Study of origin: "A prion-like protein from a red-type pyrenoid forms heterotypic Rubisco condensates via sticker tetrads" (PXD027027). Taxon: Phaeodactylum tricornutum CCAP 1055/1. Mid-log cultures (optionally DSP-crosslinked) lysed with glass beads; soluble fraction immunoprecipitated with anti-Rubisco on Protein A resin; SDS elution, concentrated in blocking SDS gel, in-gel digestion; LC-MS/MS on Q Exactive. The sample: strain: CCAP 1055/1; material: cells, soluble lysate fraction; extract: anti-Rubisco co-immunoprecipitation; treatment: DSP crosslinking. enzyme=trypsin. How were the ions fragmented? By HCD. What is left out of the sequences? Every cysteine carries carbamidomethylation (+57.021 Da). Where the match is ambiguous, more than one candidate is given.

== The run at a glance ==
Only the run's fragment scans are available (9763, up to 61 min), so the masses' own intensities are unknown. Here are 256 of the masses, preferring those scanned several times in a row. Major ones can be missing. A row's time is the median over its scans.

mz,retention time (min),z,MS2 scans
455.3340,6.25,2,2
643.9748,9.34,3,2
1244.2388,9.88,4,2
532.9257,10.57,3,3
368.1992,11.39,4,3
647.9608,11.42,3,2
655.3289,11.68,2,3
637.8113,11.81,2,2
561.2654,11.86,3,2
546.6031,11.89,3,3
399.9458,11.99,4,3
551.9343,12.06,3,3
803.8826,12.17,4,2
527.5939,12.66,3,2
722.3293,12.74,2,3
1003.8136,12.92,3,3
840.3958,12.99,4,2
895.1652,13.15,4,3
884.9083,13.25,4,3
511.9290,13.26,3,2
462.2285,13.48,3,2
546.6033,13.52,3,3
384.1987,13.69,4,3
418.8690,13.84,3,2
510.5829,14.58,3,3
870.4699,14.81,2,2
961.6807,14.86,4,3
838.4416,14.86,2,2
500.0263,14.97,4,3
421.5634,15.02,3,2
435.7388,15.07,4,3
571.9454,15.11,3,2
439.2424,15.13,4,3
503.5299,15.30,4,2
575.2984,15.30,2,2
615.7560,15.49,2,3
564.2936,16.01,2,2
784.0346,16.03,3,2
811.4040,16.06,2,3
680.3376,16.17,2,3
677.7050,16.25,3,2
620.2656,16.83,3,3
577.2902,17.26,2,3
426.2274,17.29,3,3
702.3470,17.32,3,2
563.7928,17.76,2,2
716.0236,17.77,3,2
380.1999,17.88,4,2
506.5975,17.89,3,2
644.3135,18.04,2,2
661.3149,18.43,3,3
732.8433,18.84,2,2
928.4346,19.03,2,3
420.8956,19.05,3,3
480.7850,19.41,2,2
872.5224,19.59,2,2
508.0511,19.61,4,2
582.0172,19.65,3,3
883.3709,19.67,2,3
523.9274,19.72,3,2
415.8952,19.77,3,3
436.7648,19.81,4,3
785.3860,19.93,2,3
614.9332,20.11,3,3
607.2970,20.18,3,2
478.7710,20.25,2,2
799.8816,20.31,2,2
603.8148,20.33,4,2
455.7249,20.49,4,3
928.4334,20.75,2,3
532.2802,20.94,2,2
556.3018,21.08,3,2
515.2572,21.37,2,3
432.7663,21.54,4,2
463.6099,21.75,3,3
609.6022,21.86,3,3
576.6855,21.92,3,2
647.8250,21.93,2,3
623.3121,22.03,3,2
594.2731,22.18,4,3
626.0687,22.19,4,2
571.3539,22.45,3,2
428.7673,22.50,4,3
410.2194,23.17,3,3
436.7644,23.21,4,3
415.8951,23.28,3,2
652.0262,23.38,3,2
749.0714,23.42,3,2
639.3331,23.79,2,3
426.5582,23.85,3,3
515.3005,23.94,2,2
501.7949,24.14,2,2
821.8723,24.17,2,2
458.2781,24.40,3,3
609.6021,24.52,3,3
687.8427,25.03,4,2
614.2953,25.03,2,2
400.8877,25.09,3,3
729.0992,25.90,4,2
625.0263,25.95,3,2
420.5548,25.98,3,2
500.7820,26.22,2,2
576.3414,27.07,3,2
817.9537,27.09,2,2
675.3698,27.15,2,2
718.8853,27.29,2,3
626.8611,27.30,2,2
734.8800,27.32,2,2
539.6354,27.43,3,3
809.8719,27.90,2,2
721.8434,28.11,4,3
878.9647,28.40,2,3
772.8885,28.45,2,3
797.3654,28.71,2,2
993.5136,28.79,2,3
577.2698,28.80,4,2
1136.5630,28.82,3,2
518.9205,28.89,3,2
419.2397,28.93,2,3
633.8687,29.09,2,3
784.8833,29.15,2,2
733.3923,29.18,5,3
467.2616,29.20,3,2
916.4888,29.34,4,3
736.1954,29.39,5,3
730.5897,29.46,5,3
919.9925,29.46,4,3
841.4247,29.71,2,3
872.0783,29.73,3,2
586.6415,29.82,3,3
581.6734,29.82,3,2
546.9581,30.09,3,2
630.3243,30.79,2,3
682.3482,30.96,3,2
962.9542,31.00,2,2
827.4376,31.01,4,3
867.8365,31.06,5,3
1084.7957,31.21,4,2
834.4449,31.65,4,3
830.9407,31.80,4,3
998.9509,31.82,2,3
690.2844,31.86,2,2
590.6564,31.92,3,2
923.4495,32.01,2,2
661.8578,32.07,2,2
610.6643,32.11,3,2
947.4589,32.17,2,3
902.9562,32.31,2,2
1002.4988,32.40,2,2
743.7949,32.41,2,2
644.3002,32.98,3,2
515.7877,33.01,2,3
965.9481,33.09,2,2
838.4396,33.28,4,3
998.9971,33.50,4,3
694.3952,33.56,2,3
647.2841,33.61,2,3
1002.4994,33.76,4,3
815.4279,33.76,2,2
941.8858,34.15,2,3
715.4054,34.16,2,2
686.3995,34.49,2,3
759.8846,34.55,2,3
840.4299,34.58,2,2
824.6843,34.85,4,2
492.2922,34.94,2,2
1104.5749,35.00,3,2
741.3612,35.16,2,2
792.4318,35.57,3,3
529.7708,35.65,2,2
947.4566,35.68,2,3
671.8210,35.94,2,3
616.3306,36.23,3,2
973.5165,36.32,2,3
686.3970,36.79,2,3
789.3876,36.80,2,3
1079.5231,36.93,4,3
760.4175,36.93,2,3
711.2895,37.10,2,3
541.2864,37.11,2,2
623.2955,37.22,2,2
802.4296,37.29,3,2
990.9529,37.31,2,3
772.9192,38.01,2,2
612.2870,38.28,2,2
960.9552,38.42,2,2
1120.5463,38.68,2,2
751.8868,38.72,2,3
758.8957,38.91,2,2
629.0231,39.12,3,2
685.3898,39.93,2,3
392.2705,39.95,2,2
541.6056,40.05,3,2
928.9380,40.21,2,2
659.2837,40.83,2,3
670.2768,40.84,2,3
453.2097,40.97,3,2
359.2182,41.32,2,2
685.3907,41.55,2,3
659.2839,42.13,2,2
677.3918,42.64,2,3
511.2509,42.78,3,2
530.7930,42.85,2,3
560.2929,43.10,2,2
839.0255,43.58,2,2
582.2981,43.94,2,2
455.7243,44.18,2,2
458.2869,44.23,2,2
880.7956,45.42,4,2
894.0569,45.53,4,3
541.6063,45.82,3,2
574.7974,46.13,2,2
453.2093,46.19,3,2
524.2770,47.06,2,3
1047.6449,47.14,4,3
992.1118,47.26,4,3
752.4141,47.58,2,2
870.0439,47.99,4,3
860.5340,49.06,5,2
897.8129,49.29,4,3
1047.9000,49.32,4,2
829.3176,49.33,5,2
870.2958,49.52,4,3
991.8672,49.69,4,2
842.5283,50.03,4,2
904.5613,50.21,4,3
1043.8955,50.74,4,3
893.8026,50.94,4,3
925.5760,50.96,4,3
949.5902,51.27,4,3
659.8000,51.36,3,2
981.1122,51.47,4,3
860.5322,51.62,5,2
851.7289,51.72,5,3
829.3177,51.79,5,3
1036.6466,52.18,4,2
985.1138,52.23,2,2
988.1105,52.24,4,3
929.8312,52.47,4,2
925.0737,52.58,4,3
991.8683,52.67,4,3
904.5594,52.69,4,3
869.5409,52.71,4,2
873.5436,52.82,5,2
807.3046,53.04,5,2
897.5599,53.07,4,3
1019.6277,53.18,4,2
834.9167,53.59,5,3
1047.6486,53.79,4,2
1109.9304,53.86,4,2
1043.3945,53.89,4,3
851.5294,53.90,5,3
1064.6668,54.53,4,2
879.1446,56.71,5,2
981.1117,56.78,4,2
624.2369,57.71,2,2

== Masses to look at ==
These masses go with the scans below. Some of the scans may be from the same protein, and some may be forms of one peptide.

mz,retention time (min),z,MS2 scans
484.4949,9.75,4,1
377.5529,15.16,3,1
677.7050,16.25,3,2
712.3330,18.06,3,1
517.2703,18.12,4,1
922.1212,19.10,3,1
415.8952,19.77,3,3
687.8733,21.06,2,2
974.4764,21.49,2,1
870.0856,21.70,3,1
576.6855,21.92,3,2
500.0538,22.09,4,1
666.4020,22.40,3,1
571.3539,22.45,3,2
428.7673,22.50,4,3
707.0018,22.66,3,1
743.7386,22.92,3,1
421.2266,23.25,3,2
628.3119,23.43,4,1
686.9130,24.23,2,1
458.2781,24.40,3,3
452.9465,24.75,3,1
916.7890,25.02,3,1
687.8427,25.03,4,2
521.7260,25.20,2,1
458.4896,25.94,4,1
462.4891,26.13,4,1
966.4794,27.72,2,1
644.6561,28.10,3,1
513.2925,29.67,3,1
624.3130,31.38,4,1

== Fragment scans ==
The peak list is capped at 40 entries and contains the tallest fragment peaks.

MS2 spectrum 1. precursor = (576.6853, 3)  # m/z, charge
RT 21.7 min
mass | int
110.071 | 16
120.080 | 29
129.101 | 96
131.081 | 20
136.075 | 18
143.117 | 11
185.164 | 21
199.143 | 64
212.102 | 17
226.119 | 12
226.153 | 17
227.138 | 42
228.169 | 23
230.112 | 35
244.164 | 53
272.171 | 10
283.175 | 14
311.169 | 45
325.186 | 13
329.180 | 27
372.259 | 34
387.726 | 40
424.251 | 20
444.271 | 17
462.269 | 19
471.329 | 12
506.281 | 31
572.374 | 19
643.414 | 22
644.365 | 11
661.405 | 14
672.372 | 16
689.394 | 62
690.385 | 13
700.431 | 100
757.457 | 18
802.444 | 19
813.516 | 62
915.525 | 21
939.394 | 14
Sequence: LNKYGIP[Oxidation]LLGATVKPK
Confidence: good
Source protein: Ribulose bisphosphate carboxylase large chain (rbcL, Q9TK52)
Fragment annotation: 129.101 y_1-H2O+; 136.075 imm. Y; 212.102 int GAT-H2O; 226.153 y_2-H2O+; 227.138 y_2-NH3+; 228.169 int VK; 230.112 int GAT; 244.164 y_2+; 329.180 int GATV; 372.259 y_3+; 462.269 int KYGI; 471.329 y_4+; 572.374 y_5+; 643.414 y_6+; 672.372 b_6-NH3+; 689.394 b_6+; 700.431 y_7+; 802.444 b_7+; 813.516 y_8+; 915.525 b_8+

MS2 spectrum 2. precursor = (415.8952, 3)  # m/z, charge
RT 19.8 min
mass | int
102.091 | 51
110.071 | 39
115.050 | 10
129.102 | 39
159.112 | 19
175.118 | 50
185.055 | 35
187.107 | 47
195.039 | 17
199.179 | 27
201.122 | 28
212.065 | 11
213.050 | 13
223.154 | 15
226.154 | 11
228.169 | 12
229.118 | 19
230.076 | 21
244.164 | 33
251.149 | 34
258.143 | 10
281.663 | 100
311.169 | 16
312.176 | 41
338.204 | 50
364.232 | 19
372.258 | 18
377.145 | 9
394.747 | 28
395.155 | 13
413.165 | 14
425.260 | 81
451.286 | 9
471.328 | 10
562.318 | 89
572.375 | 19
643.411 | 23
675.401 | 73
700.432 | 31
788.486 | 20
Sequence: DNDLILHLHR
Confidence: firm
Source protein: Ribulose bisphosphate carboxylase large chain (rbcL, Q9TK52)
Fragment annotation: 110.071 imm. H; 175.118 y_1+; 201.122 int DL-CO; 212.065 b_2-H2O+; 213.050 b_2-NH3+; 223.154 int LH-CO; 229.118 int DL; 230.076 b_2+; 251.149 int LH; 281.663 y_4++; 312.176 y_2+; 338.204 y_5++; 364.232 int ILH; 394.747 y_6++; 425.260 y_3+; 451.286 y_7++; 562.318 y_4+; 675.401 y_5+; 788.486 y_6+

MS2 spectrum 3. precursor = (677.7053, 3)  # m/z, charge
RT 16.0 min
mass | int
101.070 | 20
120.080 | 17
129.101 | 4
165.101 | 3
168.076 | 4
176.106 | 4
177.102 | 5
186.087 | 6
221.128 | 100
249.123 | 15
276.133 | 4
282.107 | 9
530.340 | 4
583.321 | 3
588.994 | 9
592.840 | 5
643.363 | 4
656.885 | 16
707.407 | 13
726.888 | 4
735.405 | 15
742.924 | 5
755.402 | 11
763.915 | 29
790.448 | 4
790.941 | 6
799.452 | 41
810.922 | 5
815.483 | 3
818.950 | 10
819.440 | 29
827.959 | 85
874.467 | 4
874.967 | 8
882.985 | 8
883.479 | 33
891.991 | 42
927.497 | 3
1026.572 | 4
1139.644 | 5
Sequence: TFQGP[Oxidation]ATGVIVERERLNK
Confidence: tentative
Source protein: Ribulose bisphosphate carboxylase large chain (rbcL, Q9TK52), if the peptide is right
Fragment annotation: 101.070 imm. Q; 120.080 imm. F; 129.101 y_1-H2O+; 186.087 int QG; 221.128 a_2+; 249.123 b_2+; 276.133 int FQ; 530.340 y_4+; 656.885 y_11++; 707.407 y_12++; 742.924 y_13++; 790.448 y_14-H2O++; 790.941 y_14-NH3++; 799.452 y_14++; 815.483 y_6+; 818.950 y_15-H2O++; 819.440 y_15-NH3++; 827.959 y_15++; 882.985 y_16-H2O++; 883.479 y_16-NH3++; 891.991 y_16++; 927.497 y_7-NH3+; 1026.572 y_8-NH3+; 1139.644 y_9-NH3+

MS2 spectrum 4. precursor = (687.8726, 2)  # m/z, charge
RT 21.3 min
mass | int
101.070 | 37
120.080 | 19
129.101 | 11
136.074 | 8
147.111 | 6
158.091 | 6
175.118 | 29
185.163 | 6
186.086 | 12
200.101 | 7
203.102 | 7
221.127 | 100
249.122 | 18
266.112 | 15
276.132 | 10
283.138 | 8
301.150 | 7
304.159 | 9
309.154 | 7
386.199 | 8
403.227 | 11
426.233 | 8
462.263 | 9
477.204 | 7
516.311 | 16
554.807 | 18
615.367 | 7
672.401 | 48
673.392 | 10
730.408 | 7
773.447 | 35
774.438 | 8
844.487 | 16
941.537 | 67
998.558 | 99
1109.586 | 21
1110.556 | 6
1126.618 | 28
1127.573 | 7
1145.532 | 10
Sequence: TFQGPATGVIVER
Confidence: firm
Source protein: Ribulose bisphosphate carboxylase large chain (rbcL, Q9TK52)
Fragment annotation: 101.070 imm. Q; 120.080 imm. F; 158.091 y_1-NH3+; 175.118 y_1+; 186.086 int QG; 221.127 a_2+; 249.122 b_2+; 276.132 int FQ; 283.138 int QGP; 304.159 y_2+; 386.199 y_3-NH3+; 403.227 y_3+; 426.233 int PATGV; 462.263 y_9-H2O++; 516.311 y_4+; 554.807 y_11-H2O++; 672.401 y_6+; 773.447 y_7+; 844.487 y_8+; 941.537 y_9+; 998.558 y_10+; 1109.586 y_11-NH3+; 1126.618 y_11+

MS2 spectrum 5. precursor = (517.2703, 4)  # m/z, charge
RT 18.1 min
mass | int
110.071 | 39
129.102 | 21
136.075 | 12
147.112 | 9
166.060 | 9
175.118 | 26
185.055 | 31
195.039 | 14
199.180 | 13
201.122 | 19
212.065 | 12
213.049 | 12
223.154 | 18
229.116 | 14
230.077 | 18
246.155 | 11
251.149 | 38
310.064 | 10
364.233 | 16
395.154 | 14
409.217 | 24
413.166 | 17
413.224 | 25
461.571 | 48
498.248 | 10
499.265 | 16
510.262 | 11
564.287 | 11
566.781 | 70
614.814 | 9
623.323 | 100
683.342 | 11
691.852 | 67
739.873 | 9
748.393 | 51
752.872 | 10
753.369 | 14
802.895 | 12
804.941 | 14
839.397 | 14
Compared with scan 2, this peptide measures about 820.39 Da heavier. Recurring here: scan 2's b_2+ and y_1+. Moved by the same mass, divided by the ion's charge: scan 2's y_4++ to 691.852 (y_12++ here), y_5++ to 748.393 (y_13++ here), y_6++ to 804.941 (y_14++ here).
Sequence: DNDLILHLHRAGNSTYAR
Confidence: firm
Source protein: Ribulose bisphosphate carboxylase large chain (rbcL, Q9TK52)
Fragment annotation: 110.071 imm. H; 136.075 imm. Y; 175.118 y_1+; 201.122 int DL-CO; 212.065 b_2-H2O+; 213.049 b_2-NH3+; 223.154 int LH-CO; 229.116 int DL; 230.077 b_2+; 246.155 y_2+; 251.149 int LH; 364.233 int ILH; 409.217 y_3+; 461.571 y_12+++; 498.248 y_9++; 499.265 y_13+++; 510.262 y_4+; 566.781 y_10++; 614.814 y_11-NH3++; 623.323 y_11++; 683.342 y_12-NH3++; 691.852 y_12++; 739.873 y_13-NH3++; 748.393 y_13++; 804.941 y_14++; 839.397 y_8+

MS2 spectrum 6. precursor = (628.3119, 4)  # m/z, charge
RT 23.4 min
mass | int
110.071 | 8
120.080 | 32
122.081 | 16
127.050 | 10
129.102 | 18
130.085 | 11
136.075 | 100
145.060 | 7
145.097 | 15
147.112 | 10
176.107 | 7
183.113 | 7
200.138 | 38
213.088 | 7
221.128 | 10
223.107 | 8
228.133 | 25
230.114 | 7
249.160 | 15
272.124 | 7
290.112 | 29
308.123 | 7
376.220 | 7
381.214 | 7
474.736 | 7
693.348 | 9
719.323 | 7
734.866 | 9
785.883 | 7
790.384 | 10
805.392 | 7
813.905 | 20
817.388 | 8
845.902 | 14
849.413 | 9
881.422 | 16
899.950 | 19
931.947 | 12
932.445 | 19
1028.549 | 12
Sequence: GSYLNITAGTM[Oxidation]EEVYKRAEYAK
Confidence: good
Source protein: Ribulose bisphosphate carboxylase large chain (rbcL, Q9TK52)
Fragment annotation: 127.050 b_2-H2O+; 129.102 y_1-H2O+; 130.085 y_1-NH3+; 136.075 imm. Y; 145.060 b_2+; 147.112 y_1+; 200.138 y_2-H2O+; 228.133 int LN; 230.114 int TAG; 290.112 b_3-H2O+; 308.123 b_3+; 381.214 y_3+; 693.348 y_11++; 813.905 y_14-CH4SO++; 817.388 y_13++; 845.902 y_14++; 881.422 y_15++; 899.950 y_16-CH4SO++; 931.947 y_16++; 932.445 y_16++ iso1; 1028.549 y_8+

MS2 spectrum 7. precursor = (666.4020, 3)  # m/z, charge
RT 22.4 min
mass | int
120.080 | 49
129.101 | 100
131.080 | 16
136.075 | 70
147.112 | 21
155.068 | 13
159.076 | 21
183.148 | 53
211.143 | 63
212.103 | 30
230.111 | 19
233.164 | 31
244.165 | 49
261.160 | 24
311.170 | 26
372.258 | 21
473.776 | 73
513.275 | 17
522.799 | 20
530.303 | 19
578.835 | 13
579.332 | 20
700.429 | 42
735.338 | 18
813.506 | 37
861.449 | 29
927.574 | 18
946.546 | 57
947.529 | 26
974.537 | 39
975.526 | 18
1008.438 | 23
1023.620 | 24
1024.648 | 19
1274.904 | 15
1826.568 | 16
Against scan 1, this peptide measures about 269.15 Da heavier. The peaks in common include scan 1's y_2+, y_3+, y_7+ and y_8+.
Sequence: ERLNKYGIPLLGATVKPK
Confidence: good
Source protein: Ribulose bisphosphate carboxylase large chain (rbcL, Q9TK52)
Fragment annotation: 129.101 y_1-H2O+; 136.075 imm. Y; 147.112 y_1+; 212.103 int GAT-H2O; 230.111 int GAT; 244.165 y_2+; 372.258 y_3+; 513.275 b_4+; 700.429 y_7+; 813.506 y_8+; 861.449 b_7+; 946.546 a_8+; 974.537 b_8+

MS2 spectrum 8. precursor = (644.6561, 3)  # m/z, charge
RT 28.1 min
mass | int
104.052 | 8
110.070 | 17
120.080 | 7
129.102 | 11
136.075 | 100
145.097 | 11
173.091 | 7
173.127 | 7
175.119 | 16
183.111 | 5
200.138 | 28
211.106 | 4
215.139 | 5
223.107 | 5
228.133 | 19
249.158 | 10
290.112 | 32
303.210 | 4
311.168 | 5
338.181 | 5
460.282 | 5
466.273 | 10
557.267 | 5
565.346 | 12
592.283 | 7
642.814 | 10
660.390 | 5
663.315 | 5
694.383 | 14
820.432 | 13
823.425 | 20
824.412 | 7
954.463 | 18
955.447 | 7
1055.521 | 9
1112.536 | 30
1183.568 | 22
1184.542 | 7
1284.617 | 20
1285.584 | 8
Sequence: GSYLNITAGTMEEVYKR
Confidence: firm
Source protein: Ribulose bisphosphate carboxylase large chain (rbcL, Q9TK52)
Fragment annotation: 104.052 imm. M; 136.075 imm. Y; 145.097 int TA-CO; 173.091 int TA; 175.119 y_1+; 200.138 int LN-CO; 215.139 int IT; 228.133 int LN; 290.112 b_3-H2O+; 303.210 y_2+; 466.273 y_3+; 565.346 y_4+; 592.283 y_10++; 642.814 y_11++; 694.383 y_5+; 820.432 b_8+; 823.425 y_6+; 954.463 y_7+; 1055.521 y_8+; 1112.536 y_9+; 1183.568 y_10+; 1284.617 y_11+

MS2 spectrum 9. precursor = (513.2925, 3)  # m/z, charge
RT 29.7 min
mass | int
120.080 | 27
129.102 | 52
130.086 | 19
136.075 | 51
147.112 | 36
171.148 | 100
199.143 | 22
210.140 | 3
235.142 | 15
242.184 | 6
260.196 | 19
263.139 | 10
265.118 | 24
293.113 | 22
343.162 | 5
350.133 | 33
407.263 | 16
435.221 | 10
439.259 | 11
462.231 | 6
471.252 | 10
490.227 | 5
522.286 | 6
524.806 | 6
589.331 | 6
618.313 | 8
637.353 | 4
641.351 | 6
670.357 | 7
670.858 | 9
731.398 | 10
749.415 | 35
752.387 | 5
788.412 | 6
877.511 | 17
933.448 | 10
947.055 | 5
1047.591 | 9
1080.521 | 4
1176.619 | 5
Sequence: VVYEGLKGGLDFLK
Confidence: firm
Source protein: Ribulose bisphosphate carboxylase large chain (rbcL, Q9TK52)
Fragment annotation: 120.080 imm. F; 129.102 y_1-H2O+; 130.086 y_1-NH3+; 136.075 imm. Y; 147.112 y_1+; 171.148 a_2+; 199.143 b_2+; 235.142 int VY-CO; 242.184 y_2-H2O+; 260.196 y_2+; 263.139 int VY; 265.118 int YE-CO; 293.113 int YE; 343.162 int GGLD; 350.133 int YEG; 407.263 y_3+; 439.259 y_8++; 522.286 y_4+; 670.357 y_12++; 670.858 y_12++ iso1; 731.398 y_7-H2O+; 749.415 y_7+; 877.511 y_8+

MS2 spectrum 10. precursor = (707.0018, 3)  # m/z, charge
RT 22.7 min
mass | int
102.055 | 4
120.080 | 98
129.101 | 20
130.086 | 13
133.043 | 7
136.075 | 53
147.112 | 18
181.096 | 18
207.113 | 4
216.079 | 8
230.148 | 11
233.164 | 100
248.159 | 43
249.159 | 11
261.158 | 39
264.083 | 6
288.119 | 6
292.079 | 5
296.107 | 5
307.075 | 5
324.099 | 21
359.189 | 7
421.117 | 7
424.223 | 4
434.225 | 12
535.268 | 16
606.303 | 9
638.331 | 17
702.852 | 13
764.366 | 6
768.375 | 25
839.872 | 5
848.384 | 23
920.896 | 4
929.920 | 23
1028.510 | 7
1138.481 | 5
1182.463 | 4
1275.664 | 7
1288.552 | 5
Sequence: FLYCMEGINRASAATGETK
Confidence: firm
Source protein: Ribulose bisphosphate carboxylase large chain (rbcL, Q9TK52)
Fragment annotation: 102.055 imm. E; 120.080 imm. F; 129.101 y_1-H2O+; 130.086 y_1-NH3+; 133.043 imm. C(cam); 136.075 imm. Y; 147.112 y_1+; 230.148 y_2-H2O+; 233.164 a_2+; 248.159 y_2+; 261.158 b_2+; 264.083 int CM-CO; 288.119 int TGE; 292.079 int CM; 296.107 int YC-CO; 324.099 int YC; 359.189 y_3-H2O+; 421.117 int CME; 424.223 b_3+; 434.225 y_4+; 535.268 y_5+; 606.303 y_6+; 638.331 y_13++; 702.852 y_14++; 764.366 y_8+; 768.375 y_15++; 839.872 y_16-NH3++; 848.384 y_16++; 929.920 y_17++; 1275.664 y_13+

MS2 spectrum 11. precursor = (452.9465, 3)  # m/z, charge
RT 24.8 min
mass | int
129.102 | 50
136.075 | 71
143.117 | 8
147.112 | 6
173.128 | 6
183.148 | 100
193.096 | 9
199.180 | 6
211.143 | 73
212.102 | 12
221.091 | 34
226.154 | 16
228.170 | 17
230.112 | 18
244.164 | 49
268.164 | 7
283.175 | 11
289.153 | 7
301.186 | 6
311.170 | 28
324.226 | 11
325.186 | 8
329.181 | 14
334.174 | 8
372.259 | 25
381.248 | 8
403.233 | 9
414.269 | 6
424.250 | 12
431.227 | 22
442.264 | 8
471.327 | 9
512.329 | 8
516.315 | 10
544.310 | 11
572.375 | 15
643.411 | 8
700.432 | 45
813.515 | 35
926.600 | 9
Compared with scan 7, the neutral mass is about 640.37 Da lighter. Recurring here: scan 7's y_1+, y_2+, y_3+, y_7+ and y_8+. Moved by the same mass: that scan's b_8+ to 334.174 (b_3+ here).
Sequence: YGIPLLGATVKPK
Confidence: firm
Source protein: Ribulose bisphosphate carboxylase large chain (rbcL, Q9TK52)
Fragment annotation: 129.102 y_1-H2O+; 136.075 imm. Y; 147.112 y_1+; 183.148 int IP-CO; 193.096 a_2+; 211.143 int IP; 212.102 int GAT-H2O; 221.091 b_2+; 226.154 y_2-H2O+; 228.170 int VK; 230.112 int GAT; 244.164 y_2+; 268.164 int GIP; 324.226 int IPL; 329.181 int GATV; 334.174 b_3+; 372.259 y_3+; 381.248 int GIPL; 403.233 a_4+; 431.227 b_4+; 471.327 y_4+; 512.329 y_10++; 516.315 a_5+; 544.310 b_5+; 572.375 y_5+; 643.411 y_6+; 700.432 y_7+; 813.515 y_8+; 926.600 y_9+

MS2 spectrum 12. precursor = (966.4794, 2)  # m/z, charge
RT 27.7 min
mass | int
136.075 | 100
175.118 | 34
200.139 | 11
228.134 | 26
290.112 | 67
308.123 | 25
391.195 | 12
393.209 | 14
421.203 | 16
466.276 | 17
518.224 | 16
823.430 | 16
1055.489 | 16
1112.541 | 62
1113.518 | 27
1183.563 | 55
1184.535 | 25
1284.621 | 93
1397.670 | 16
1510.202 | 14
Same neutral mass as scan 8, in a different charge state and at about the same time. Shared peaks include scan 8's y_1+, y_3+, y_6+, y_9+, y_10+ and y_11+.
Sequence: GSYLNITAGTMEEVYKR
Confidence: firm
Source protein: Ribulose bisphosphate carboxylase large chain (rbcL, Q9TK52)
Fragment annotation: 136.075 imm. Y; 175.118 y_1+; 200.139 int LN-CO; 228.134 int LN; 290.112 b_3-H2O+; 308.123 b_3+; 391.195 int YLN; 393.209 a_4+; 421.203 b_4+; 466.276 y_3+; 518.224 b_5-NH3+; 823.430 y_6+; 1112.541 y_9+; 1183.563 y_10+; 1284.621 y_11+

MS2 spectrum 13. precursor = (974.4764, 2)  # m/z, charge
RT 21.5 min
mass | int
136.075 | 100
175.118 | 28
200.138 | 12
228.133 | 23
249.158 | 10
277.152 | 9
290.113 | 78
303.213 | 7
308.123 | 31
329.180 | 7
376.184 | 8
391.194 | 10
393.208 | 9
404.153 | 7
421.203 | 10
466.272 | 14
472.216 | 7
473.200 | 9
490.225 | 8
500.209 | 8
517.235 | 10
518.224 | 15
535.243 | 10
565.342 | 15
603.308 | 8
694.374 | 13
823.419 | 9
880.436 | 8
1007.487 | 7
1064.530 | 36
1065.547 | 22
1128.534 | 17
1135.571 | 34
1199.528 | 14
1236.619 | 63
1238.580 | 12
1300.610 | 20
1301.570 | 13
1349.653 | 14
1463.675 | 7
Relative to scan 8, this peptide measures about 15.99 Da heavier. The peaks in common include scan 8's y_1+, y_2+, y_3+, y_4+, y_5+ and y_6+. Moved by the same mass: scan 8's y_9+ to 1128.534, y_11+ to 1300.610.
Sequence: GSYLNITAGTM[Oxidation]EEVYKR
Confidence: firm
Source protein: Ribulose bisphosphate carboxylase large chain (rbcL, Q9TK52)
Fragment annotation: 136.075 imm. Y; 175.118 y_1+; 200.138 int LN-CO; 228.133 int LN; 249.158 int YL-CO; 277.152 int YL; 290.113 b_3-H2O+; 303.213 y_2+; 308.123 b_3+; 329.180 int NIT; 391.194 int YLN; 393.208 a_4+; 421.203 b_4+; 466.272 y_3+; 517.235 b_5-H2O+; 518.224 b_5-NH3+; 535.243 b_5+; 565.342 y_4+; 694.374 y_5+; 823.419 y_6+; 1064.530 y_9-CH4SO+; 1128.534 y_9+; 1135.571 y_10-CH4SO+; 1236.619 y_11-CH4SO+; 1300.610 y_11+

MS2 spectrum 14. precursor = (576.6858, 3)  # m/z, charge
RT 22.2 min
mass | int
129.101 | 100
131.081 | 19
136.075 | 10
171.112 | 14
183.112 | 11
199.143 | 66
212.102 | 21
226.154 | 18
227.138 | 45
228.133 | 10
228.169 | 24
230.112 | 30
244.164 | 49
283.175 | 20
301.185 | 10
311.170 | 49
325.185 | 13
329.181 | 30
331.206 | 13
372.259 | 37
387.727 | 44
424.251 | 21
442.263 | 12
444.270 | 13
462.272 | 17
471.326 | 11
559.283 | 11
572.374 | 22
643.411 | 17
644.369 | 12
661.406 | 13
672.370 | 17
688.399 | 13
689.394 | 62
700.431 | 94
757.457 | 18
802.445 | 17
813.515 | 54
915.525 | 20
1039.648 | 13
The same precursor as scan 1. Shared peaks include that scan's b_8+, y_2+, y_3+, y_4+, y_5+, y_6+, y_7+ and y_8+.
Sequence: LNKYGIP[Oxidation]LLGATVKPK
Confidence: good
Source protein: Ribulose bisphosphate carboxylase large chain (rbcL, Q9TK52)
Fragment annotation: 129.101 y_1-H2O+; 136.075 imm. Y; 171.112 int GI; 212.102 int GAT-H2O; 226.154 y_2-H2O+; 227.138 y_2-NH3+; 228.133 b_2+; 228.169 int VK; 230.112 int GAT; 244.164 y_2+; 329.181 int GATV; 372.259 y_3+; 462.272 int KYGI; 471.326 y_4+; 559.283 b_5-NH3+; 572.374 y_5+; 643.411 y_6+; 672.370 b_6-NH3+; 689.394 b_6+; 700.431 y_7+; 802.445 b_7+; 813.515 y_8+; 915.525 b_8+; 1039.648 y_10+

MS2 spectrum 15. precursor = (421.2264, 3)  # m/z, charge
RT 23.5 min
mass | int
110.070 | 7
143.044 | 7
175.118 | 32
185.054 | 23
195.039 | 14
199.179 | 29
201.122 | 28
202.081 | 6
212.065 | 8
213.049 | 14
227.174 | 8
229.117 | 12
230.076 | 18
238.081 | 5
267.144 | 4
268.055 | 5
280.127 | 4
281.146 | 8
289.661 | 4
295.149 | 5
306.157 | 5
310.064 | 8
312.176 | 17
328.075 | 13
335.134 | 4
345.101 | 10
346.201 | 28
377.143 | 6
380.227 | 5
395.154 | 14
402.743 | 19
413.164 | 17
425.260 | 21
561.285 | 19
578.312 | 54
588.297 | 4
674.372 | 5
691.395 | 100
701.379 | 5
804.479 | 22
Compared with scan 2, this peptide measures about 15.99 Da heavier. Shared peaks include that scan's b_2+, y_1+, y_2+ and y_3+. Moved by the same mass, divided by the ion's charge: scan 2's y_4+ to 578.312, y_4++ to 289.661, y_5+ to 691.395, y_5++ to 346.201, y_6+ to 804.479.
Sequence: DNDLILH[Oxidation]LHR
Confidence: good
Source protein: Ribulose bisphosphate carboxylase large chain (rbcL, Q9TK52)
Fragment annotation: 110.070 imm. H; 175.118 y_1+; 199.179 int LI-CO; 201.122 int DL-CO; 202.081 a_2+; 212.065 b_2-H2O+; 213.049 b_2-NH3+; 227.174 int LI; 229.117 int DL; 230.076 b_2+; 267.144 int LH[Oxidation]; 281.146 y_4-NH3++; 289.661 y_4++; 295.149 y_2-NH3+; 312.176 y_2+; 328.075 b_3-NH3+; 345.101 b_3+; 346.201 y_5++; 380.227 int ILH[Oxidation]; 402.743 y_6++; 425.260 y_3+; 561.285 y_4-NH3+; 578.312 y_4+; 674.372 y_5-NH3+; 691.395 y_5+; 804.479 y_6+

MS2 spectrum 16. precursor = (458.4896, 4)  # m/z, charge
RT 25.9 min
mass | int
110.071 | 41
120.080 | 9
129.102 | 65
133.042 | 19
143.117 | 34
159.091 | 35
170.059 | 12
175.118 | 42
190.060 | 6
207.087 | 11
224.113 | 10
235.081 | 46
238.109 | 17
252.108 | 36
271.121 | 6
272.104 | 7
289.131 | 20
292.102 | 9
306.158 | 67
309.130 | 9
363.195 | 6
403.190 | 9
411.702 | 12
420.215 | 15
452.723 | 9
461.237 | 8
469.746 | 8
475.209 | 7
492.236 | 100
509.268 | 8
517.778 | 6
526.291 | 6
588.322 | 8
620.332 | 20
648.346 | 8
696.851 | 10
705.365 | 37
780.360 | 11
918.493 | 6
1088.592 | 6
Sequence: NHGINFRVICKWMR
Confidence: firm
Source protein: Ribulose bisphosphate carboxylase large chain (rbcL, Q9TK52)
Fragment annotation: 110.071 imm. H; 120.080 imm. F; 133.042 imm. C(cam); 159.091 imm. W; 175.118 y_1+; 224.113 a_2+; 235.081 b_2-NH3+; 238.109 y_3-NH3++; 252.108 b_2+; 289.131 y_2-NH3+; 292.102 b_3-NH3+; 306.158 y_2+; 309.130 b_3+; 411.702 b_7-NH3++; 420.215 b_7++; 461.237 b_8-NH3++; 469.746 b_8++; 475.209 y_3-NH3+; 492.236 y_3+; 509.268 b_12+++; 517.778 b_9-NH3++; 526.291 b_9++; 620.332 y_4+; 648.346 y_9++; 696.851 y_10-NH3++; 705.365 y_10++; 780.360 y_5+

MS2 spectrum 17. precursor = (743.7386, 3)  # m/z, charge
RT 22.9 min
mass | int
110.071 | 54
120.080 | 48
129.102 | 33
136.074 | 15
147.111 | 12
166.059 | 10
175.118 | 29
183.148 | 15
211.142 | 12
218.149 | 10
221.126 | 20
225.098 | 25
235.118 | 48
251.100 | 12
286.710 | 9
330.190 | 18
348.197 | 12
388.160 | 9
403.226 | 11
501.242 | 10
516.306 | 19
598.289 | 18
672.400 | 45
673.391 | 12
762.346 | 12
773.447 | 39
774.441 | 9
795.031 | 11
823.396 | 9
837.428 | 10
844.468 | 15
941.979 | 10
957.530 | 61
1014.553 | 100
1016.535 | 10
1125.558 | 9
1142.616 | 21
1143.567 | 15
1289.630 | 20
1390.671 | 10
Against scan 4, the neutral mass is about 854.46 Da heavier. The peaks in common include that scan's y_1+, y_3+, y_4+, y_6+, y_7+ and y_8+.
Sequence: IPHSYLKTFQGP[Oxidation]ATGVIVER
Confidence: fair
Source protein: Ribulose bisphosphate carboxylase large chain (rbcL, Q9TK52), if the peptide is right
Fragment annotation: 110.071 imm. H; 120.080 imm. F; 136.074 imm. Y; 175.118 y_1+; 183.148 a_2+; 211.142 b_2+; 225.098 int HS; 235.118 int PH; 251.100 int SY; 330.190 b_3-H2O+; 348.197 b_3+; 388.160 int HSY; 403.226 y_3+; 501.242 int HSYL; 516.306 y_4+; 598.289 b_5+; 672.400 y_6+; 773.447 y_7+; 844.468 y_8+; 957.530 y_9+; 1014.553 y_10+; 1142.616 y_11+

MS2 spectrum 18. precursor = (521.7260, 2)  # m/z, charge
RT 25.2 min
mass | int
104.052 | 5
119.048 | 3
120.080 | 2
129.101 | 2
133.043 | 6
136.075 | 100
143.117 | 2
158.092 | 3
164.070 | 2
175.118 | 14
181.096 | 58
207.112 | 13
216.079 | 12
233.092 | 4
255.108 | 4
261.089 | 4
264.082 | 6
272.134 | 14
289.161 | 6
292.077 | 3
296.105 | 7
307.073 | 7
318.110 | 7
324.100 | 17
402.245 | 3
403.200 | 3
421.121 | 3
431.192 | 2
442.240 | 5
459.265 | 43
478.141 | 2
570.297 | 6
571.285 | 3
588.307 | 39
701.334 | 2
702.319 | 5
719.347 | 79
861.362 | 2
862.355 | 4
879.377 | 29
Sequence: YCMEGINR
Confidence: firm
Source protein: Ribulose bisphosphate carboxylase large chain (rbcL, Q9TK52)
Fragment annotation: 104.052 imm. M; 133.043 imm. C(cam); 136.075 imm. Y; 158.092 y_1-NH3+; 175.118 y_1+; 261.089 int ME; 264.082 int CM-CO; 272.134 y_2-NH3+; 289.161 y_2+; 292.077 int CM; 296.105 a_2+; 318.110 int MEG; 324.100 b_2+; 402.245 y_3+; 421.121 int CME; 431.192 y_7-H2O++; 442.240 y_4-NH3+; 459.265 y_4+; 478.141 int CMEG; 570.297 y_5-H2O+; 571.285 y_5-NH3+; 588.307 y_5+; 701.334 y_6-H2O+; 702.319 y_6-NH3+; 719.347 y_6+; 861.362 y_7-H2O+; 862.355 y_7-NH3+; 879.377 y_7+

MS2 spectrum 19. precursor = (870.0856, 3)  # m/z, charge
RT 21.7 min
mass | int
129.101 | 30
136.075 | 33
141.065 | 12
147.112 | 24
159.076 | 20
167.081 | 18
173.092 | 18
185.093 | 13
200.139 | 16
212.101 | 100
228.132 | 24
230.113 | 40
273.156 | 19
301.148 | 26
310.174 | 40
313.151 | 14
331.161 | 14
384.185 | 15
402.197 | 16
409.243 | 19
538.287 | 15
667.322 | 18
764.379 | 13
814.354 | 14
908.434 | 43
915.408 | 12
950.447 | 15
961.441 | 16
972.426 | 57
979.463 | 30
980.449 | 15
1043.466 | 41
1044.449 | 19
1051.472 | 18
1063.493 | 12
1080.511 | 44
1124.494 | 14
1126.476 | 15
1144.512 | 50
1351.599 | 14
Sequence: ASAATGETKGSYLNITAGTM[Oxidation]EEVYK
Confidence: firm
Source protein: Ribulose bisphosphate carboxylase large chain (rbcL, Q9TK52)
Fragment annotation: 129.101 y_1-H2O+; 136.075 imm. Y; 141.065 b_2-H2O+; 147.112 y_1+; 159.076 b_2+; 173.092 int AT; 200.139 int LN-CO; 212.101 b_3-H2O+; 228.132 int LN; 230.113 b_3+; 273.156 a_4+; 301.148 b_4+; 310.174 y_2+; 331.161 int SAAT; 384.185 b_5-H2O+; 402.197 b_5+; 409.243 y_3+; 538.287 y_4+; 667.322 y_5+; 814.354 y_6+; 908.434 y_8-CH4SO+; 915.408 y_7+; 961.441 b_11+; 972.426 y_8+; 979.463 y_9-CH4SO+; 1043.466 y_9+; 1080.511 y_10-CH4SO+; 1144.512 y_10+

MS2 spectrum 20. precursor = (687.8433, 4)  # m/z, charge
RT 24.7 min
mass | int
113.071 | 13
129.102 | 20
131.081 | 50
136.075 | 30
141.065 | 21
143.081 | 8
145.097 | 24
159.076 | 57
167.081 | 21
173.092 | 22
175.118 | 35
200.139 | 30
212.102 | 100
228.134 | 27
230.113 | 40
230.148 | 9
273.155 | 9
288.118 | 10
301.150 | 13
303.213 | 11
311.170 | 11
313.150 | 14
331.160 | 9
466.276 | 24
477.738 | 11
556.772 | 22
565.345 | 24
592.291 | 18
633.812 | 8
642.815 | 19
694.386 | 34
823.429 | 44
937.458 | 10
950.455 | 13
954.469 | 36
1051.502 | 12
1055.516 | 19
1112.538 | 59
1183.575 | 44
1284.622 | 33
Against scan 8, this peptide measures about 816.40 Da heavier. Shared peaks include scan 8's y_6+, y_7+, y_8+, y_9+, y_10+, y_10++, y_11+ and y_11++.
Sequence: ASAATGETKGSYLNITAGTMEEVYKR
Confidence: firm
Source protein: Ribulose bisphosphate carboxylase large chain (rbcL, Q9TK52)
Fragment annotation: 131.081 a_2+; 136.075 imm. Y; 141.065 b_2-H2O+; 143.081 int AA; 145.097 int AT-CO; 159.076 b_2+; 173.092 int AT; 175.118 y_1+; 200.139 int LN-CO; 212.102 b_3-H2O+; 228.134 int LN; 230.113 b_3+; 230.148 int TK; 273.155 a_4+; 288.118 int TGE; 301.150 b_4+; 303.213 y_2+; 331.160 int SAAT; 466.276 y_3+; 477.738 y_7++; 556.772 y_9++; 565.345 y_4+; 592.291 y_10++; 633.812 y_11-H2O++; 642.815 y_11++; 694.386 y_5+; 823.429 y_6+; 954.469 y_7+; 1055.516 y_8+; 1112.538 y_9+; 1183.575 y_10+; 1284.622 y_11+

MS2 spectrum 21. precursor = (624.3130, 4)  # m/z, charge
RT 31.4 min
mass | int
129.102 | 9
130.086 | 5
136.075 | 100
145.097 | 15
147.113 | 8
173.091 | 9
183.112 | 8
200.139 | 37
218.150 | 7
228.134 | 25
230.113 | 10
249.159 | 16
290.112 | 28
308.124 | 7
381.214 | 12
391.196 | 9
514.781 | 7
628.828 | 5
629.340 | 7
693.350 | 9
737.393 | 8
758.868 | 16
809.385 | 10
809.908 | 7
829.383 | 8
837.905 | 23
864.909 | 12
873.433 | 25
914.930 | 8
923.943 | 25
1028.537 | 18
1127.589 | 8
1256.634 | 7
Compared with scan 6, the neutral mass is about 16.00 Da lighter. Recurring here: scan 6's b_3+, y_1+, y_3+, y_8+ and y_11++. Moved by the same mass, divided by the ion's charge: that scan's y_13++ to 809.385, y_14++ to 837.905, y_15++ to 873.433, y_16++ to 923.943.
Sequence: GSYLNITAGTMEEVYKRAEYAK
Confidence: firm
Source protein: Ribulose bisphosphate carboxylase large chain (rbcL, Q9TK52)
Fragment annotation: 129.102 y_1-H2O+; 130.086 y_1-NH3+; 136.075 imm. Y; 145.097 int TA-CO; 147.113 y_1+; 173.091 int TA; 200.139 y_2-H2O+; 218.150 y_2+; 228.134 int LN; 230.113 int TAG; 290.112 b_3-H2O+; 308.124 b_3+; 381.214 y_3+; 391.196 int YLN; 514.781 y_8++; 628.828 y_10++; 693.350 y_11++; 737.393 y_6+; 758.868 y_12++; 809.385 y_13++; 829.383 y_14-NH3++; 837.905 y_14++; 864.909 y_15-NH3++; 873.433 y_15++; 914.930 y_16-H2O++; 923.943 y_16++; 1028.537 y_8+; 1256.634 y_10+

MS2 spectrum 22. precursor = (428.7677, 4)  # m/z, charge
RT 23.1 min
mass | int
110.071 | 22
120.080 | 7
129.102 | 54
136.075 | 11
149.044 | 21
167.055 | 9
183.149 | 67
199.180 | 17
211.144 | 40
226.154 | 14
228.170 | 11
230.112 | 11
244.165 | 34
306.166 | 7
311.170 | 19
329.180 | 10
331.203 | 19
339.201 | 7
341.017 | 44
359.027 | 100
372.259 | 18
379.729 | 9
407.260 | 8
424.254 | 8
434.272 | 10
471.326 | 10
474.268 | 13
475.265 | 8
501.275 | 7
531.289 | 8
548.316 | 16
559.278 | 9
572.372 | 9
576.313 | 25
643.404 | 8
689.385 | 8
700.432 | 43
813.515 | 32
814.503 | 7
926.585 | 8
Compared with scan 1, this peptide measures about 15.99 Da lighter. The peaks in common include that scan's y_2+, y_3+, y_4+, y_5+, y_6+, y_7+ and y_8+.
Sequence: LNKYGIPLLGATVKPK
Confidence: firm
Source protein: Ribulose bisphosphate carboxylase large chain (rbcL, Q9TK52)
Fragment annotation: 129.102 y_1-H2O+; 136.075 imm. Y; 226.154 y_2-H2O+; 230.112 int GAT; 244.165 y_2+; 329.180 int GATV; 339.201 b_3-NH3+; 372.259 y_3+; 407.260 y_8++; 471.326 y_4+; 501.275 b_4-H2O+; 548.316 a_5+; 559.278 b_5-NH3+; 572.372 y_5+; 576.313 b_5+; 643.404 y_6+; 700.432 y_7+; 813.515 y_8+

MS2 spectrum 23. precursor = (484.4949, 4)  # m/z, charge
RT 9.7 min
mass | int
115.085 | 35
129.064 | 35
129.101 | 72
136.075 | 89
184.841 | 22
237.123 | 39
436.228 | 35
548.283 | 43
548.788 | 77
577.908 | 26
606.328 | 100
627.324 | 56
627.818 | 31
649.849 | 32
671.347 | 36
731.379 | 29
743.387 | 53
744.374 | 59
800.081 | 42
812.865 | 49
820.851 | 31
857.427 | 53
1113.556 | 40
Sequence: AGN[Deamidated]STYARQKNHGINFR
Confidence: tentative
Alternatives: AGNSTYARQ[Deamidated]KNHGINFR, speculative; AGNSTYARQKN[Deamidated]HGINFR, speculative
Source protein: Ribulose bisphosphate carboxylase large chain (rbcL, Q9TK52)
Fragment annotation (top candidate): 129.064 b_2+; 136.075 imm. Y; 436.228 y_3+; 606.328 y_5+; 743.387 y_6+; 857.427 y_7+

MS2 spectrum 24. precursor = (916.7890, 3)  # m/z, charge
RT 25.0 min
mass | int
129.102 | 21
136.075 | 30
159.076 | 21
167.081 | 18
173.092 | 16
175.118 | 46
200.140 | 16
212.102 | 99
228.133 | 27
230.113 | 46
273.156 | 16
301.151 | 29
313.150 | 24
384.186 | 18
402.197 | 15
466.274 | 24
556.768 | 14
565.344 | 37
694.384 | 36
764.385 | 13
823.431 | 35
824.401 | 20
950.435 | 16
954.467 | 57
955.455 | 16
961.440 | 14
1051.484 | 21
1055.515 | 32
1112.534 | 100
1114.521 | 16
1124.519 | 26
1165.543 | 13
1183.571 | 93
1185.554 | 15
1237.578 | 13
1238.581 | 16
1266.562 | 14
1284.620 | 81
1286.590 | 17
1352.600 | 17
Same neutral mass as scan 20, in a different charge state and at about the same time. The peaks in common include scan 20's y_5+, y_6+, y_7+, y_8+, y_9+, y_9++, y_10+ and y_11+.
Sequence: ASAATGETKGSYLNITAGTMEEVYKR
Confidence: firm
Source protein: Ribulose bisphosphate carboxylase large chain (rbcL, Q9TK52)
Fragment annotation: 136.075 imm. Y; 159.076 b_2+; 173.092 int AT; 175.118 y_1+; 200.140 int LN-CO; 212.102 b_3-H2O+; 228.133 int LN; 230.113 b_3+; 273.156 a_4+; 301.151 b_4+; 384.186 b_5-H2O+; 402.197 b_5+; 466.274 y_3+; 556.768 y_9++; 565.344 y_4+; 694.384 y_5+; 823.431 y_6+; 954.467 y_7+; 1055.515 y_8+; 1112.534 y_9+; 1124.519 b_12+; 1183.571 y_10+; 1284.620 y_11+

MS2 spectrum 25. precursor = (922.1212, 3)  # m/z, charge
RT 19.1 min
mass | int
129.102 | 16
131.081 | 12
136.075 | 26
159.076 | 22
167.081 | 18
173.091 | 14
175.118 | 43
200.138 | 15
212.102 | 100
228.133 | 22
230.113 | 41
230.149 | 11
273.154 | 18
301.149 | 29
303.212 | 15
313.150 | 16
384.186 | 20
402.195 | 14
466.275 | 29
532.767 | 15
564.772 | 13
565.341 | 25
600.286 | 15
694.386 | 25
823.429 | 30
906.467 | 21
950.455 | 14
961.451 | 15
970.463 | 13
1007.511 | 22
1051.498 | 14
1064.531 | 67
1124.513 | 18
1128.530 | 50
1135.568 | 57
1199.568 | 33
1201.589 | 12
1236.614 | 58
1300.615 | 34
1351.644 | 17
Relative to scan 24, this peptide measures about 16.00 Da heavier. Recurring here: scan 24's b_4+, b_5+, b_12+, y_1+, y_3+, y_4+, y_5+ and y_6+. Shifted by that mass, divided by the ion's charge: that scan's y_7+ to 970.463, y_9+ to 1128.530, y_9++ to 564.772, y_10+ to 1199.568, y_11+ to 1300.615.
Sequence: ASAATGETKGSYLNITAGTM[Oxidation]EEVYKR
Confidence: firm
Source protein: Ribulose bisphosphate carboxylase large chain (rbcL, Q9TK52)
Fragment annotation: 131.081 a_2+; 136.075 imm. Y; 159.076 b_2+; 173.091 int AT; 175.118 y_1+; 200.138 int LN-CO; 212.102 b_3-H2O+; 228.133 int LN; 230.113 b_3+; 230.149 int TK; 273.154 a_4+; 301.149 b_4+; 303.212 y_2+; 384.186 b_5-H2O+; 402.195 b_5+; 466.275 y_3+; 532.767 y_9-CH4SO++; 564.772 y_9++; 565.341 y_4+; 600.286 y_10++; 694.386 y_5+; 823.429 y_6+; 906.467 y_7-CH4SO+; 961.451 b_11+; 970.463 y_7+; 1007.511 y_8-CH4SO+; 1064.531 y_9-CH4SO+; 1124.513 b_12+; 1128.530 y_9+; 1135.568 y_10-CH4SO+; 1199.568 y_10+; 1236.614 y_11-CH4SO+; 1300.615 y_11+; 1351.644 b_14+

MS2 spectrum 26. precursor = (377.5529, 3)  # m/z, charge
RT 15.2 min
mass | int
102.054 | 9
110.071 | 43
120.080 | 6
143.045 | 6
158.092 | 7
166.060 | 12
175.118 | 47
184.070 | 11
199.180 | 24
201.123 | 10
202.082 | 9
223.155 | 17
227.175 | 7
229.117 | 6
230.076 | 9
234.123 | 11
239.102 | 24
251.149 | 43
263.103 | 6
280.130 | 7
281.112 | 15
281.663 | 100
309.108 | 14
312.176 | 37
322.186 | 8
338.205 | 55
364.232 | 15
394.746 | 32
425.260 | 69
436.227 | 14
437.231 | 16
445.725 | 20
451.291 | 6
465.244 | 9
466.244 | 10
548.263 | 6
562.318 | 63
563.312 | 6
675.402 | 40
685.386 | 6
Against scan 2, the neutral mass is about 115.03 Da lighter. Shared peaks include that scan's y_2+, y_3+, y_4+, y_4++, y_5+, y_5++, y_6++ and y_7++.
Sequence: NDLILHLHR
Confidence: firm
Source protein: Ribulose bisphosphate carboxylase large chain (rbcL, Q9TK52)
Fragment annotation: 110.071 imm. H; 158.092 y_1-NH3+; 175.118 y_1+; 199.180 int LI-CO; 201.123 int DL-CO; 202.082 a_2+; 223.155 int LH-CO; 227.175 int LI; 229.117 int DL; 230.076 b_2+; 251.149 int LH; 281.663 y_4++; 312.176 y_2+; 338.205 y_5++; 364.232 int ILH; 394.746 y_6++; 425.260 y_3+; 451.291 y_7++; 562.318 y_4+; 675.402 y_5+

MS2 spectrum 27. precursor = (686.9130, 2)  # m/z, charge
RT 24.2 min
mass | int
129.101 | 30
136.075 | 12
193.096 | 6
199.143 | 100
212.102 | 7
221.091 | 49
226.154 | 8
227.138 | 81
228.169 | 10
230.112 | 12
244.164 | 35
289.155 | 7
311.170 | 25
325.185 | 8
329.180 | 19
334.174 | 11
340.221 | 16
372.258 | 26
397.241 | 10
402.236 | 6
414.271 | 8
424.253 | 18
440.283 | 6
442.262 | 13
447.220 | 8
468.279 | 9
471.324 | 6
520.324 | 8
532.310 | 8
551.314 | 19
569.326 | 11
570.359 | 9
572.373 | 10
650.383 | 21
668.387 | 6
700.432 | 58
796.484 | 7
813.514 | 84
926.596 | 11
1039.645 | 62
Against scan 11, this peptide measures about 15.99 Da heavier. Shared peaks include that scan's b_3+, y_2+, y_3+, y_4+, y_5+, y_7+, y_8+ and y_9+. Shifted by that mass, divided by the ion's charge: that scan's b_4+ to 447.220, y_10++ to 520.324.
Sequence: YGIP[Oxidation]LLGATVKPK
Confidence: good
Source protein: Ribulose bisphosphate carboxylase large chain (rbcL, Q9TK52)
Fragment annotation: 129.101 y_1-H2O+; 136.075 imm. Y; 193.096 a_2+; 212.102 int GAT-H2O; 221.091 b_2+; 226.154 y_2-H2O+; 227.138 y_2-NH3+; 228.169 int VK; 230.112 int GAT; 244.164 y_2+; 329.180 int GATV; 334.174 b_3+; 340.221 int IP[Oxidation]L; 372.258 y_3+; 397.241 int GIP[Oxidation]L; 447.220 b_4+; 468.279 int P[Oxidation]LLGA; 471.324 y_4+; 520.324 y_10++; 569.326 int P[Oxidation]LLGAT; 572.373 y_5+; 700.432 y_7+; 796.484 y_8-NH3+; 813.514 y_8+; 926.596 y_9+; 1039.645 y_10+

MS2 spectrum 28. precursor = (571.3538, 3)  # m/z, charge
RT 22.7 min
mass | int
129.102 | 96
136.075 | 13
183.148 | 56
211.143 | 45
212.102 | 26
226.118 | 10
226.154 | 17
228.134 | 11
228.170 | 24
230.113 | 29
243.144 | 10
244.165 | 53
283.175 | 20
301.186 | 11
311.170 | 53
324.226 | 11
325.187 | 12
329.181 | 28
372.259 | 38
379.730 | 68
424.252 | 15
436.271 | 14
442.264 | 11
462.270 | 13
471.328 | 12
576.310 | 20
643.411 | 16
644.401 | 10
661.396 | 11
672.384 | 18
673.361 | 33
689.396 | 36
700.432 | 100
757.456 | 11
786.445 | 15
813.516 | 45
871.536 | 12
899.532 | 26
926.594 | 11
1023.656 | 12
The same neutral mass as scan 22, at another charge and at about the same time. Recurring here: scan 22's b_5+, y_2+, y_3+, y_4+, y_6+, y_7+ and y_8+.
Sequence: LNKYGIPLLGATVKPK
Confidence: firm
Source protein: Ribulose bisphosphate carboxylase large chain (rbcL, Q9TK52)
Fragment annotation: 129.102 y_1-H2O+; 136.075 imm. Y; 212.102 int GAT-H2O; 226.154 y_2-H2O+; 228.134 b_2+; 230.113 int GAT; 244.165 y_2+; 324.226 int IPL; 329.181 int GATV; 372.259 y_3+; 462.270 int KYGI; 471.328 y_4+; 576.310 b_5+; 643.411 y_6+; 661.396 a_6+; 689.396 b_6+; 700.432 y_7+; 786.445 b_7+; 813.516 y_8+; 871.536 a_8+; 899.532 b_8+; 926.594 y_9+; 1023.656 y_10+

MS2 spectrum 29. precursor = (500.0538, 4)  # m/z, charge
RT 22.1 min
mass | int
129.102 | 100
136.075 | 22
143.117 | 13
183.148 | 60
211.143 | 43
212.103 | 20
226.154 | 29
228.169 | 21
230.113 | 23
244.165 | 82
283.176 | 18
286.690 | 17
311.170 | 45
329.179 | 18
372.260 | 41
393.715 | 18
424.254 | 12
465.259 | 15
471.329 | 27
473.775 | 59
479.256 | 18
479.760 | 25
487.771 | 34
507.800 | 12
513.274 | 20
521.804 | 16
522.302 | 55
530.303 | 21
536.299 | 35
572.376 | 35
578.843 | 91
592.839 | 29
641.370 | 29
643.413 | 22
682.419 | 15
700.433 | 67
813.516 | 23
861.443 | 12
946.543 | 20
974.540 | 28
The same neutral mass as scan 7, in a different charge state and at about the same time. Recurring here: that scan's b_4+, b_7+, b_8+, y_2+, y_3+, y_7+ and y_8+.
Sequence: ERLNKYGIPLLGATVKPK
Confidence: firm
Source protein: Ribulose bisphosphate carboxylase large chain (rbcL, Q9TK52)
Fragment annotation: 129.102 y_1-H2O+; 136.075 imm. Y; 183.148 int IP-CO; 211.143 int IP; 212.103 int GAT-H2O; 226.154 y_2-H2O+; 228.169 int VK; 230.113 int GAT; 244.165 y_2+; 286.690 y_5++; 329.179 int GATV; 372.260 y_3+; 393.715 b_6-H2O++; 471.329 y_4+; 479.256 b_8-NH3++; 487.771 b_8++; 513.274 b_4+; 536.299 b_9++; 572.376 y_5+; 592.839 b_10++; 641.370 b_5+; 643.413 y_6+; 682.419 y_7-H2O+; 700.433 y_7+; 813.516 y_8+; 861.443 b_7+; 946.543 a_8+; 974.540 b_8+

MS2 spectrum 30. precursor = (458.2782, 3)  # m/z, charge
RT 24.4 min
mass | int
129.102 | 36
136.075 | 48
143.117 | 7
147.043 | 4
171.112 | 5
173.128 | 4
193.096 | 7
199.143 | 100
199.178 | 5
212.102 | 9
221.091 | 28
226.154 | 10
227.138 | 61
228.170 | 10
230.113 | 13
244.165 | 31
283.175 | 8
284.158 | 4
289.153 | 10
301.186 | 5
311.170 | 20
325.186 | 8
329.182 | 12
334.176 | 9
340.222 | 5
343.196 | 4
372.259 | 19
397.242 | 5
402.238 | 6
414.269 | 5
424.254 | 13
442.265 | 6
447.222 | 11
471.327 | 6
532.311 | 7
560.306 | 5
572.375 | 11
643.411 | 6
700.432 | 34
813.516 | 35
The same neutral mass as scan 27, at another charge and at about the same time. Shared peaks include scan 27's b_3+, b_4+, y_2+, y_3+, y_4+, y_5+, y_7+ and y_8+.
Sequence: YGIP[Oxidation]LLGATVKPK
Confidence: good
Source protein: Ribulose bisphosphate carboxylase large chain (rbcL, Q9TK52)
Fragment annotation: 129.102 y_1-H2O+; 136.075 imm. Y; 143.117 int GI-CO; 171.112 int GI; 193.096 a_2+; 212.102 int GAT-H2O; 221.091 b_2+; 226.154 y_2-H2O+; 227.138 y_2-NH3+; 228.170 int VK; 230.113 int GAT; 244.165 y_2+; 284.158 int GIP[Oxidation]; 329.182 int GATV; 334.176 b_3+; 340.222 int IP[Oxidation]L; 343.196 int LGAT; 372.259 y_3+; 397.242 int GIP[Oxidation]L; 447.222 b_4+; 471.327 y_4+; 532.311 a_5+; 560.306 b_5+; 572.375 y_5+; 643.411 y_6+; 700.432 y_7+; 813.516 y_8+

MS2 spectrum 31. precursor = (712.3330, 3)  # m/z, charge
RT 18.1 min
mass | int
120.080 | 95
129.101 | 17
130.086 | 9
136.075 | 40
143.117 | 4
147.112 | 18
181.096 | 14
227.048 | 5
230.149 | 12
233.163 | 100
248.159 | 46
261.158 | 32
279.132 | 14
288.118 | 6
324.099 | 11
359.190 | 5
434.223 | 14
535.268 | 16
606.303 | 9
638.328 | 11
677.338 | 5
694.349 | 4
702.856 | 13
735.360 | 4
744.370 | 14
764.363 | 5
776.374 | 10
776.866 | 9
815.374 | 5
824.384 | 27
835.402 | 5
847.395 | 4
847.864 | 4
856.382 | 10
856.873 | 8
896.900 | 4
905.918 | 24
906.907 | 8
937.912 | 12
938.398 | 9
Relative to scan 10, the neutral mass is about 15.99 Da heavier. Shared peaks include scan 10's y_1+, y_2+, y_4+, y_5+, y_6+, y_8+, y_13++ and y_14++. Moved by the same mass, divided by the ion's charge: scan 10's y_15++ to 776.374, y_16++ to 856.382, y_17++ to 937.912.
Sequence: FLYCM[Oxidation]EGINRASAATGETK
Confidence: firm
Source protein: Ribulose bisphosphate carboxylase large chain (rbcL, Q9TK52)
Fragment annotation: 120.080 imm. F; 129.101 y_1-H2O+; 130.086 y_1-NH3+; 136.075 imm. Y; 147.112 y_1+; 230.149 y_2-H2O+; 233.163 a_2+; 248.159 y_2+; 261.158 b_2+; 288.118 int TGE; 324.099 int YC; 359.190 y_3-H2O+; 434.223 y_4+; 535.268 y_5+; 606.303 y_6+; 638.328 y_13++; 677.338 y_7+; 694.349 y_14-NH3++; 702.856 y_14++; 744.370 y_15-CH4SO++; 764.363 y_8+; 776.374 y_15++; 824.384 y_16-CH4SO++; 835.402 y_9+; 847.864 y_16-NH3++; 856.382 y_16++; 905.918 y_17-CH4SO++; 937.912 y_17++

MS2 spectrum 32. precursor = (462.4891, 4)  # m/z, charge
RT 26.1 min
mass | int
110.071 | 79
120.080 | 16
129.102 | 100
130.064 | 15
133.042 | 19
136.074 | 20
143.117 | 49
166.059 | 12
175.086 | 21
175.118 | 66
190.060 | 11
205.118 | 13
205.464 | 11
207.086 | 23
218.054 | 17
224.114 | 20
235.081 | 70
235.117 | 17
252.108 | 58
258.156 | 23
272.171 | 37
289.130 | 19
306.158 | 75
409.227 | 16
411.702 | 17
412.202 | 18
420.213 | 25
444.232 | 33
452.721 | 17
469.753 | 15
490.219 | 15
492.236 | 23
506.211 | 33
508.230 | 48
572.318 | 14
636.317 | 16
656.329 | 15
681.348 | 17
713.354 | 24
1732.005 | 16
Relative to scan 16, the neutral mass is about 16.00 Da heavier. Recurring here: that scan's b_2+, b_7++, b_8++, y_1+ and y_2+. Shifted by that mass, divided by the ion's charge: that scan's y_3+ to 508.230, y_4+ to 636.317, y_9++ to 656.329, y_10++ to 713.354.
Sequence: NHGINFRVICKW[Oxidation]MR
Confidence: fair
Source protein: Ribulose bisphosphate carboxylase large chain (rbcL, Q9TK52), if the peptide is right
Fragment annotation: 110.071 imm. H; 120.080 imm. F; 133.042 imm. C(cam); 175.118 y_1+; 224.114 a_2+; 235.081 b_2-NH3+; 252.108 b_2+; 289.130 y_2-NH3+; 306.158 y_2+; 411.702 b_7-NH3++; 412.202 b_7-NH3++ iso1; 420.213 b_7++; 469.753 b_8++; 490.219 y_3-H2O+; 508.230 y_3+; 636.317 y_4+; 656.329 y_9++; 713.354 y_10++

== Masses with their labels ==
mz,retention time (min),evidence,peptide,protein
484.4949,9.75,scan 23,AGN[Deamidated]STYARQKNHGINFR (uncertain),rbcL
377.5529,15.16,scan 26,NDLILHLHR,rbcL
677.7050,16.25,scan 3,TFQGP[Oxidation]ATGVIVERERLNK (only a guess),"rbcL, if the peptide is right"
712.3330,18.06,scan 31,FLYCM[Oxidation]EGINRASAATGETK,rbcL
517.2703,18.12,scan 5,DNDLILHLHRAGNSTYAR,rbcL
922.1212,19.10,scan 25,ASAATGETKGSYLNITAGTM[Oxidation]EEVYKR,rbcL
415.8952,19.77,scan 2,DNDLILHLHR,rbcL
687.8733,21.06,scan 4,TFQGPATGVIVER,rbcL
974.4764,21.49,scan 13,GSYLNITAGTM[Oxidation]EEVYKR,rbcL
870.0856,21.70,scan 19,ASAATGETKGSYLNITAGTM[Oxidation]EEVYK,rbcL
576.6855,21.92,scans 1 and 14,LNKYGIP[Oxidation]LLGATVKPK,rbcL
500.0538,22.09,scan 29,ERLNKYGIPLLGATVKPK,rbcL
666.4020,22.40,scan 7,ERLNKYGIPLLGATVKPK,rbcL
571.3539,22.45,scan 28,LNKYGIPLLGATVKPK,rbcL
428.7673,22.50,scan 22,LNKYGIPLLGATVKPK,rbcL
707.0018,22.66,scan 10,FLYCMEGINRASAATGETK,rbcL
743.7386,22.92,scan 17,IPHSYLKTFQGP[Oxidation]ATGVIVER (uncertain),"rbcL, if the peptide is right"
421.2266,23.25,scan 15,DNDLILH[Oxidation]LHR,rbcL
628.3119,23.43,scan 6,GSYLNITAGTM[Oxidation]EEVYKRAEYAK,rbcL
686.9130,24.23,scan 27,YGIP[Oxidation]LLGATVKPK,rbcL
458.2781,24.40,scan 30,YGIP[Oxidation]LLGATVKPK,rbcL
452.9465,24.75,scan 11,YGIPLLGATVKPK,rbcL
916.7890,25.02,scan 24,ASAATGETKGSYLNITAGTMEEVYKR,rbcL
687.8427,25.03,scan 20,ASAATGETKGSYLNITAGTMEEVYKR,rbcL
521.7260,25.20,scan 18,YCMEGINR,rbcL
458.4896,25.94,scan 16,NHGINFRVICKWMR,rbcL
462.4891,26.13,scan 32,NHGINFRVICKW[Oxidation]MR (uncertain),"rbcL, if the peptide is right"
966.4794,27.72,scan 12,GSYLNITAGTMEEVYKR,rbcL
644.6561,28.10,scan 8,GSYLNITAGTMEEVYKR,rbcL
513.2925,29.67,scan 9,VVYEGLKGGLDFLK,rbcL
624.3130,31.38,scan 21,GSYLNITAGTMEEVYKRAEYAK,rbcL

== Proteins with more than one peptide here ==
- Scans 1, 2, 4, 5, 6, 7, 8, 9, 10, 11, 12, 13, 14, 15, 16, 18, 19, 20, 21, 22, 23, 24, 25, 26, 27, 28, 29, 30 and 31: 16 peptides of Ribulose bisphosphate carboxylase large chain (rbcL, Q9TK52). These scans cover residues 151-181, 192-205, 222-262 and 289-322 of its 490 residues. Scans 3, 17 and 32 may belong here too.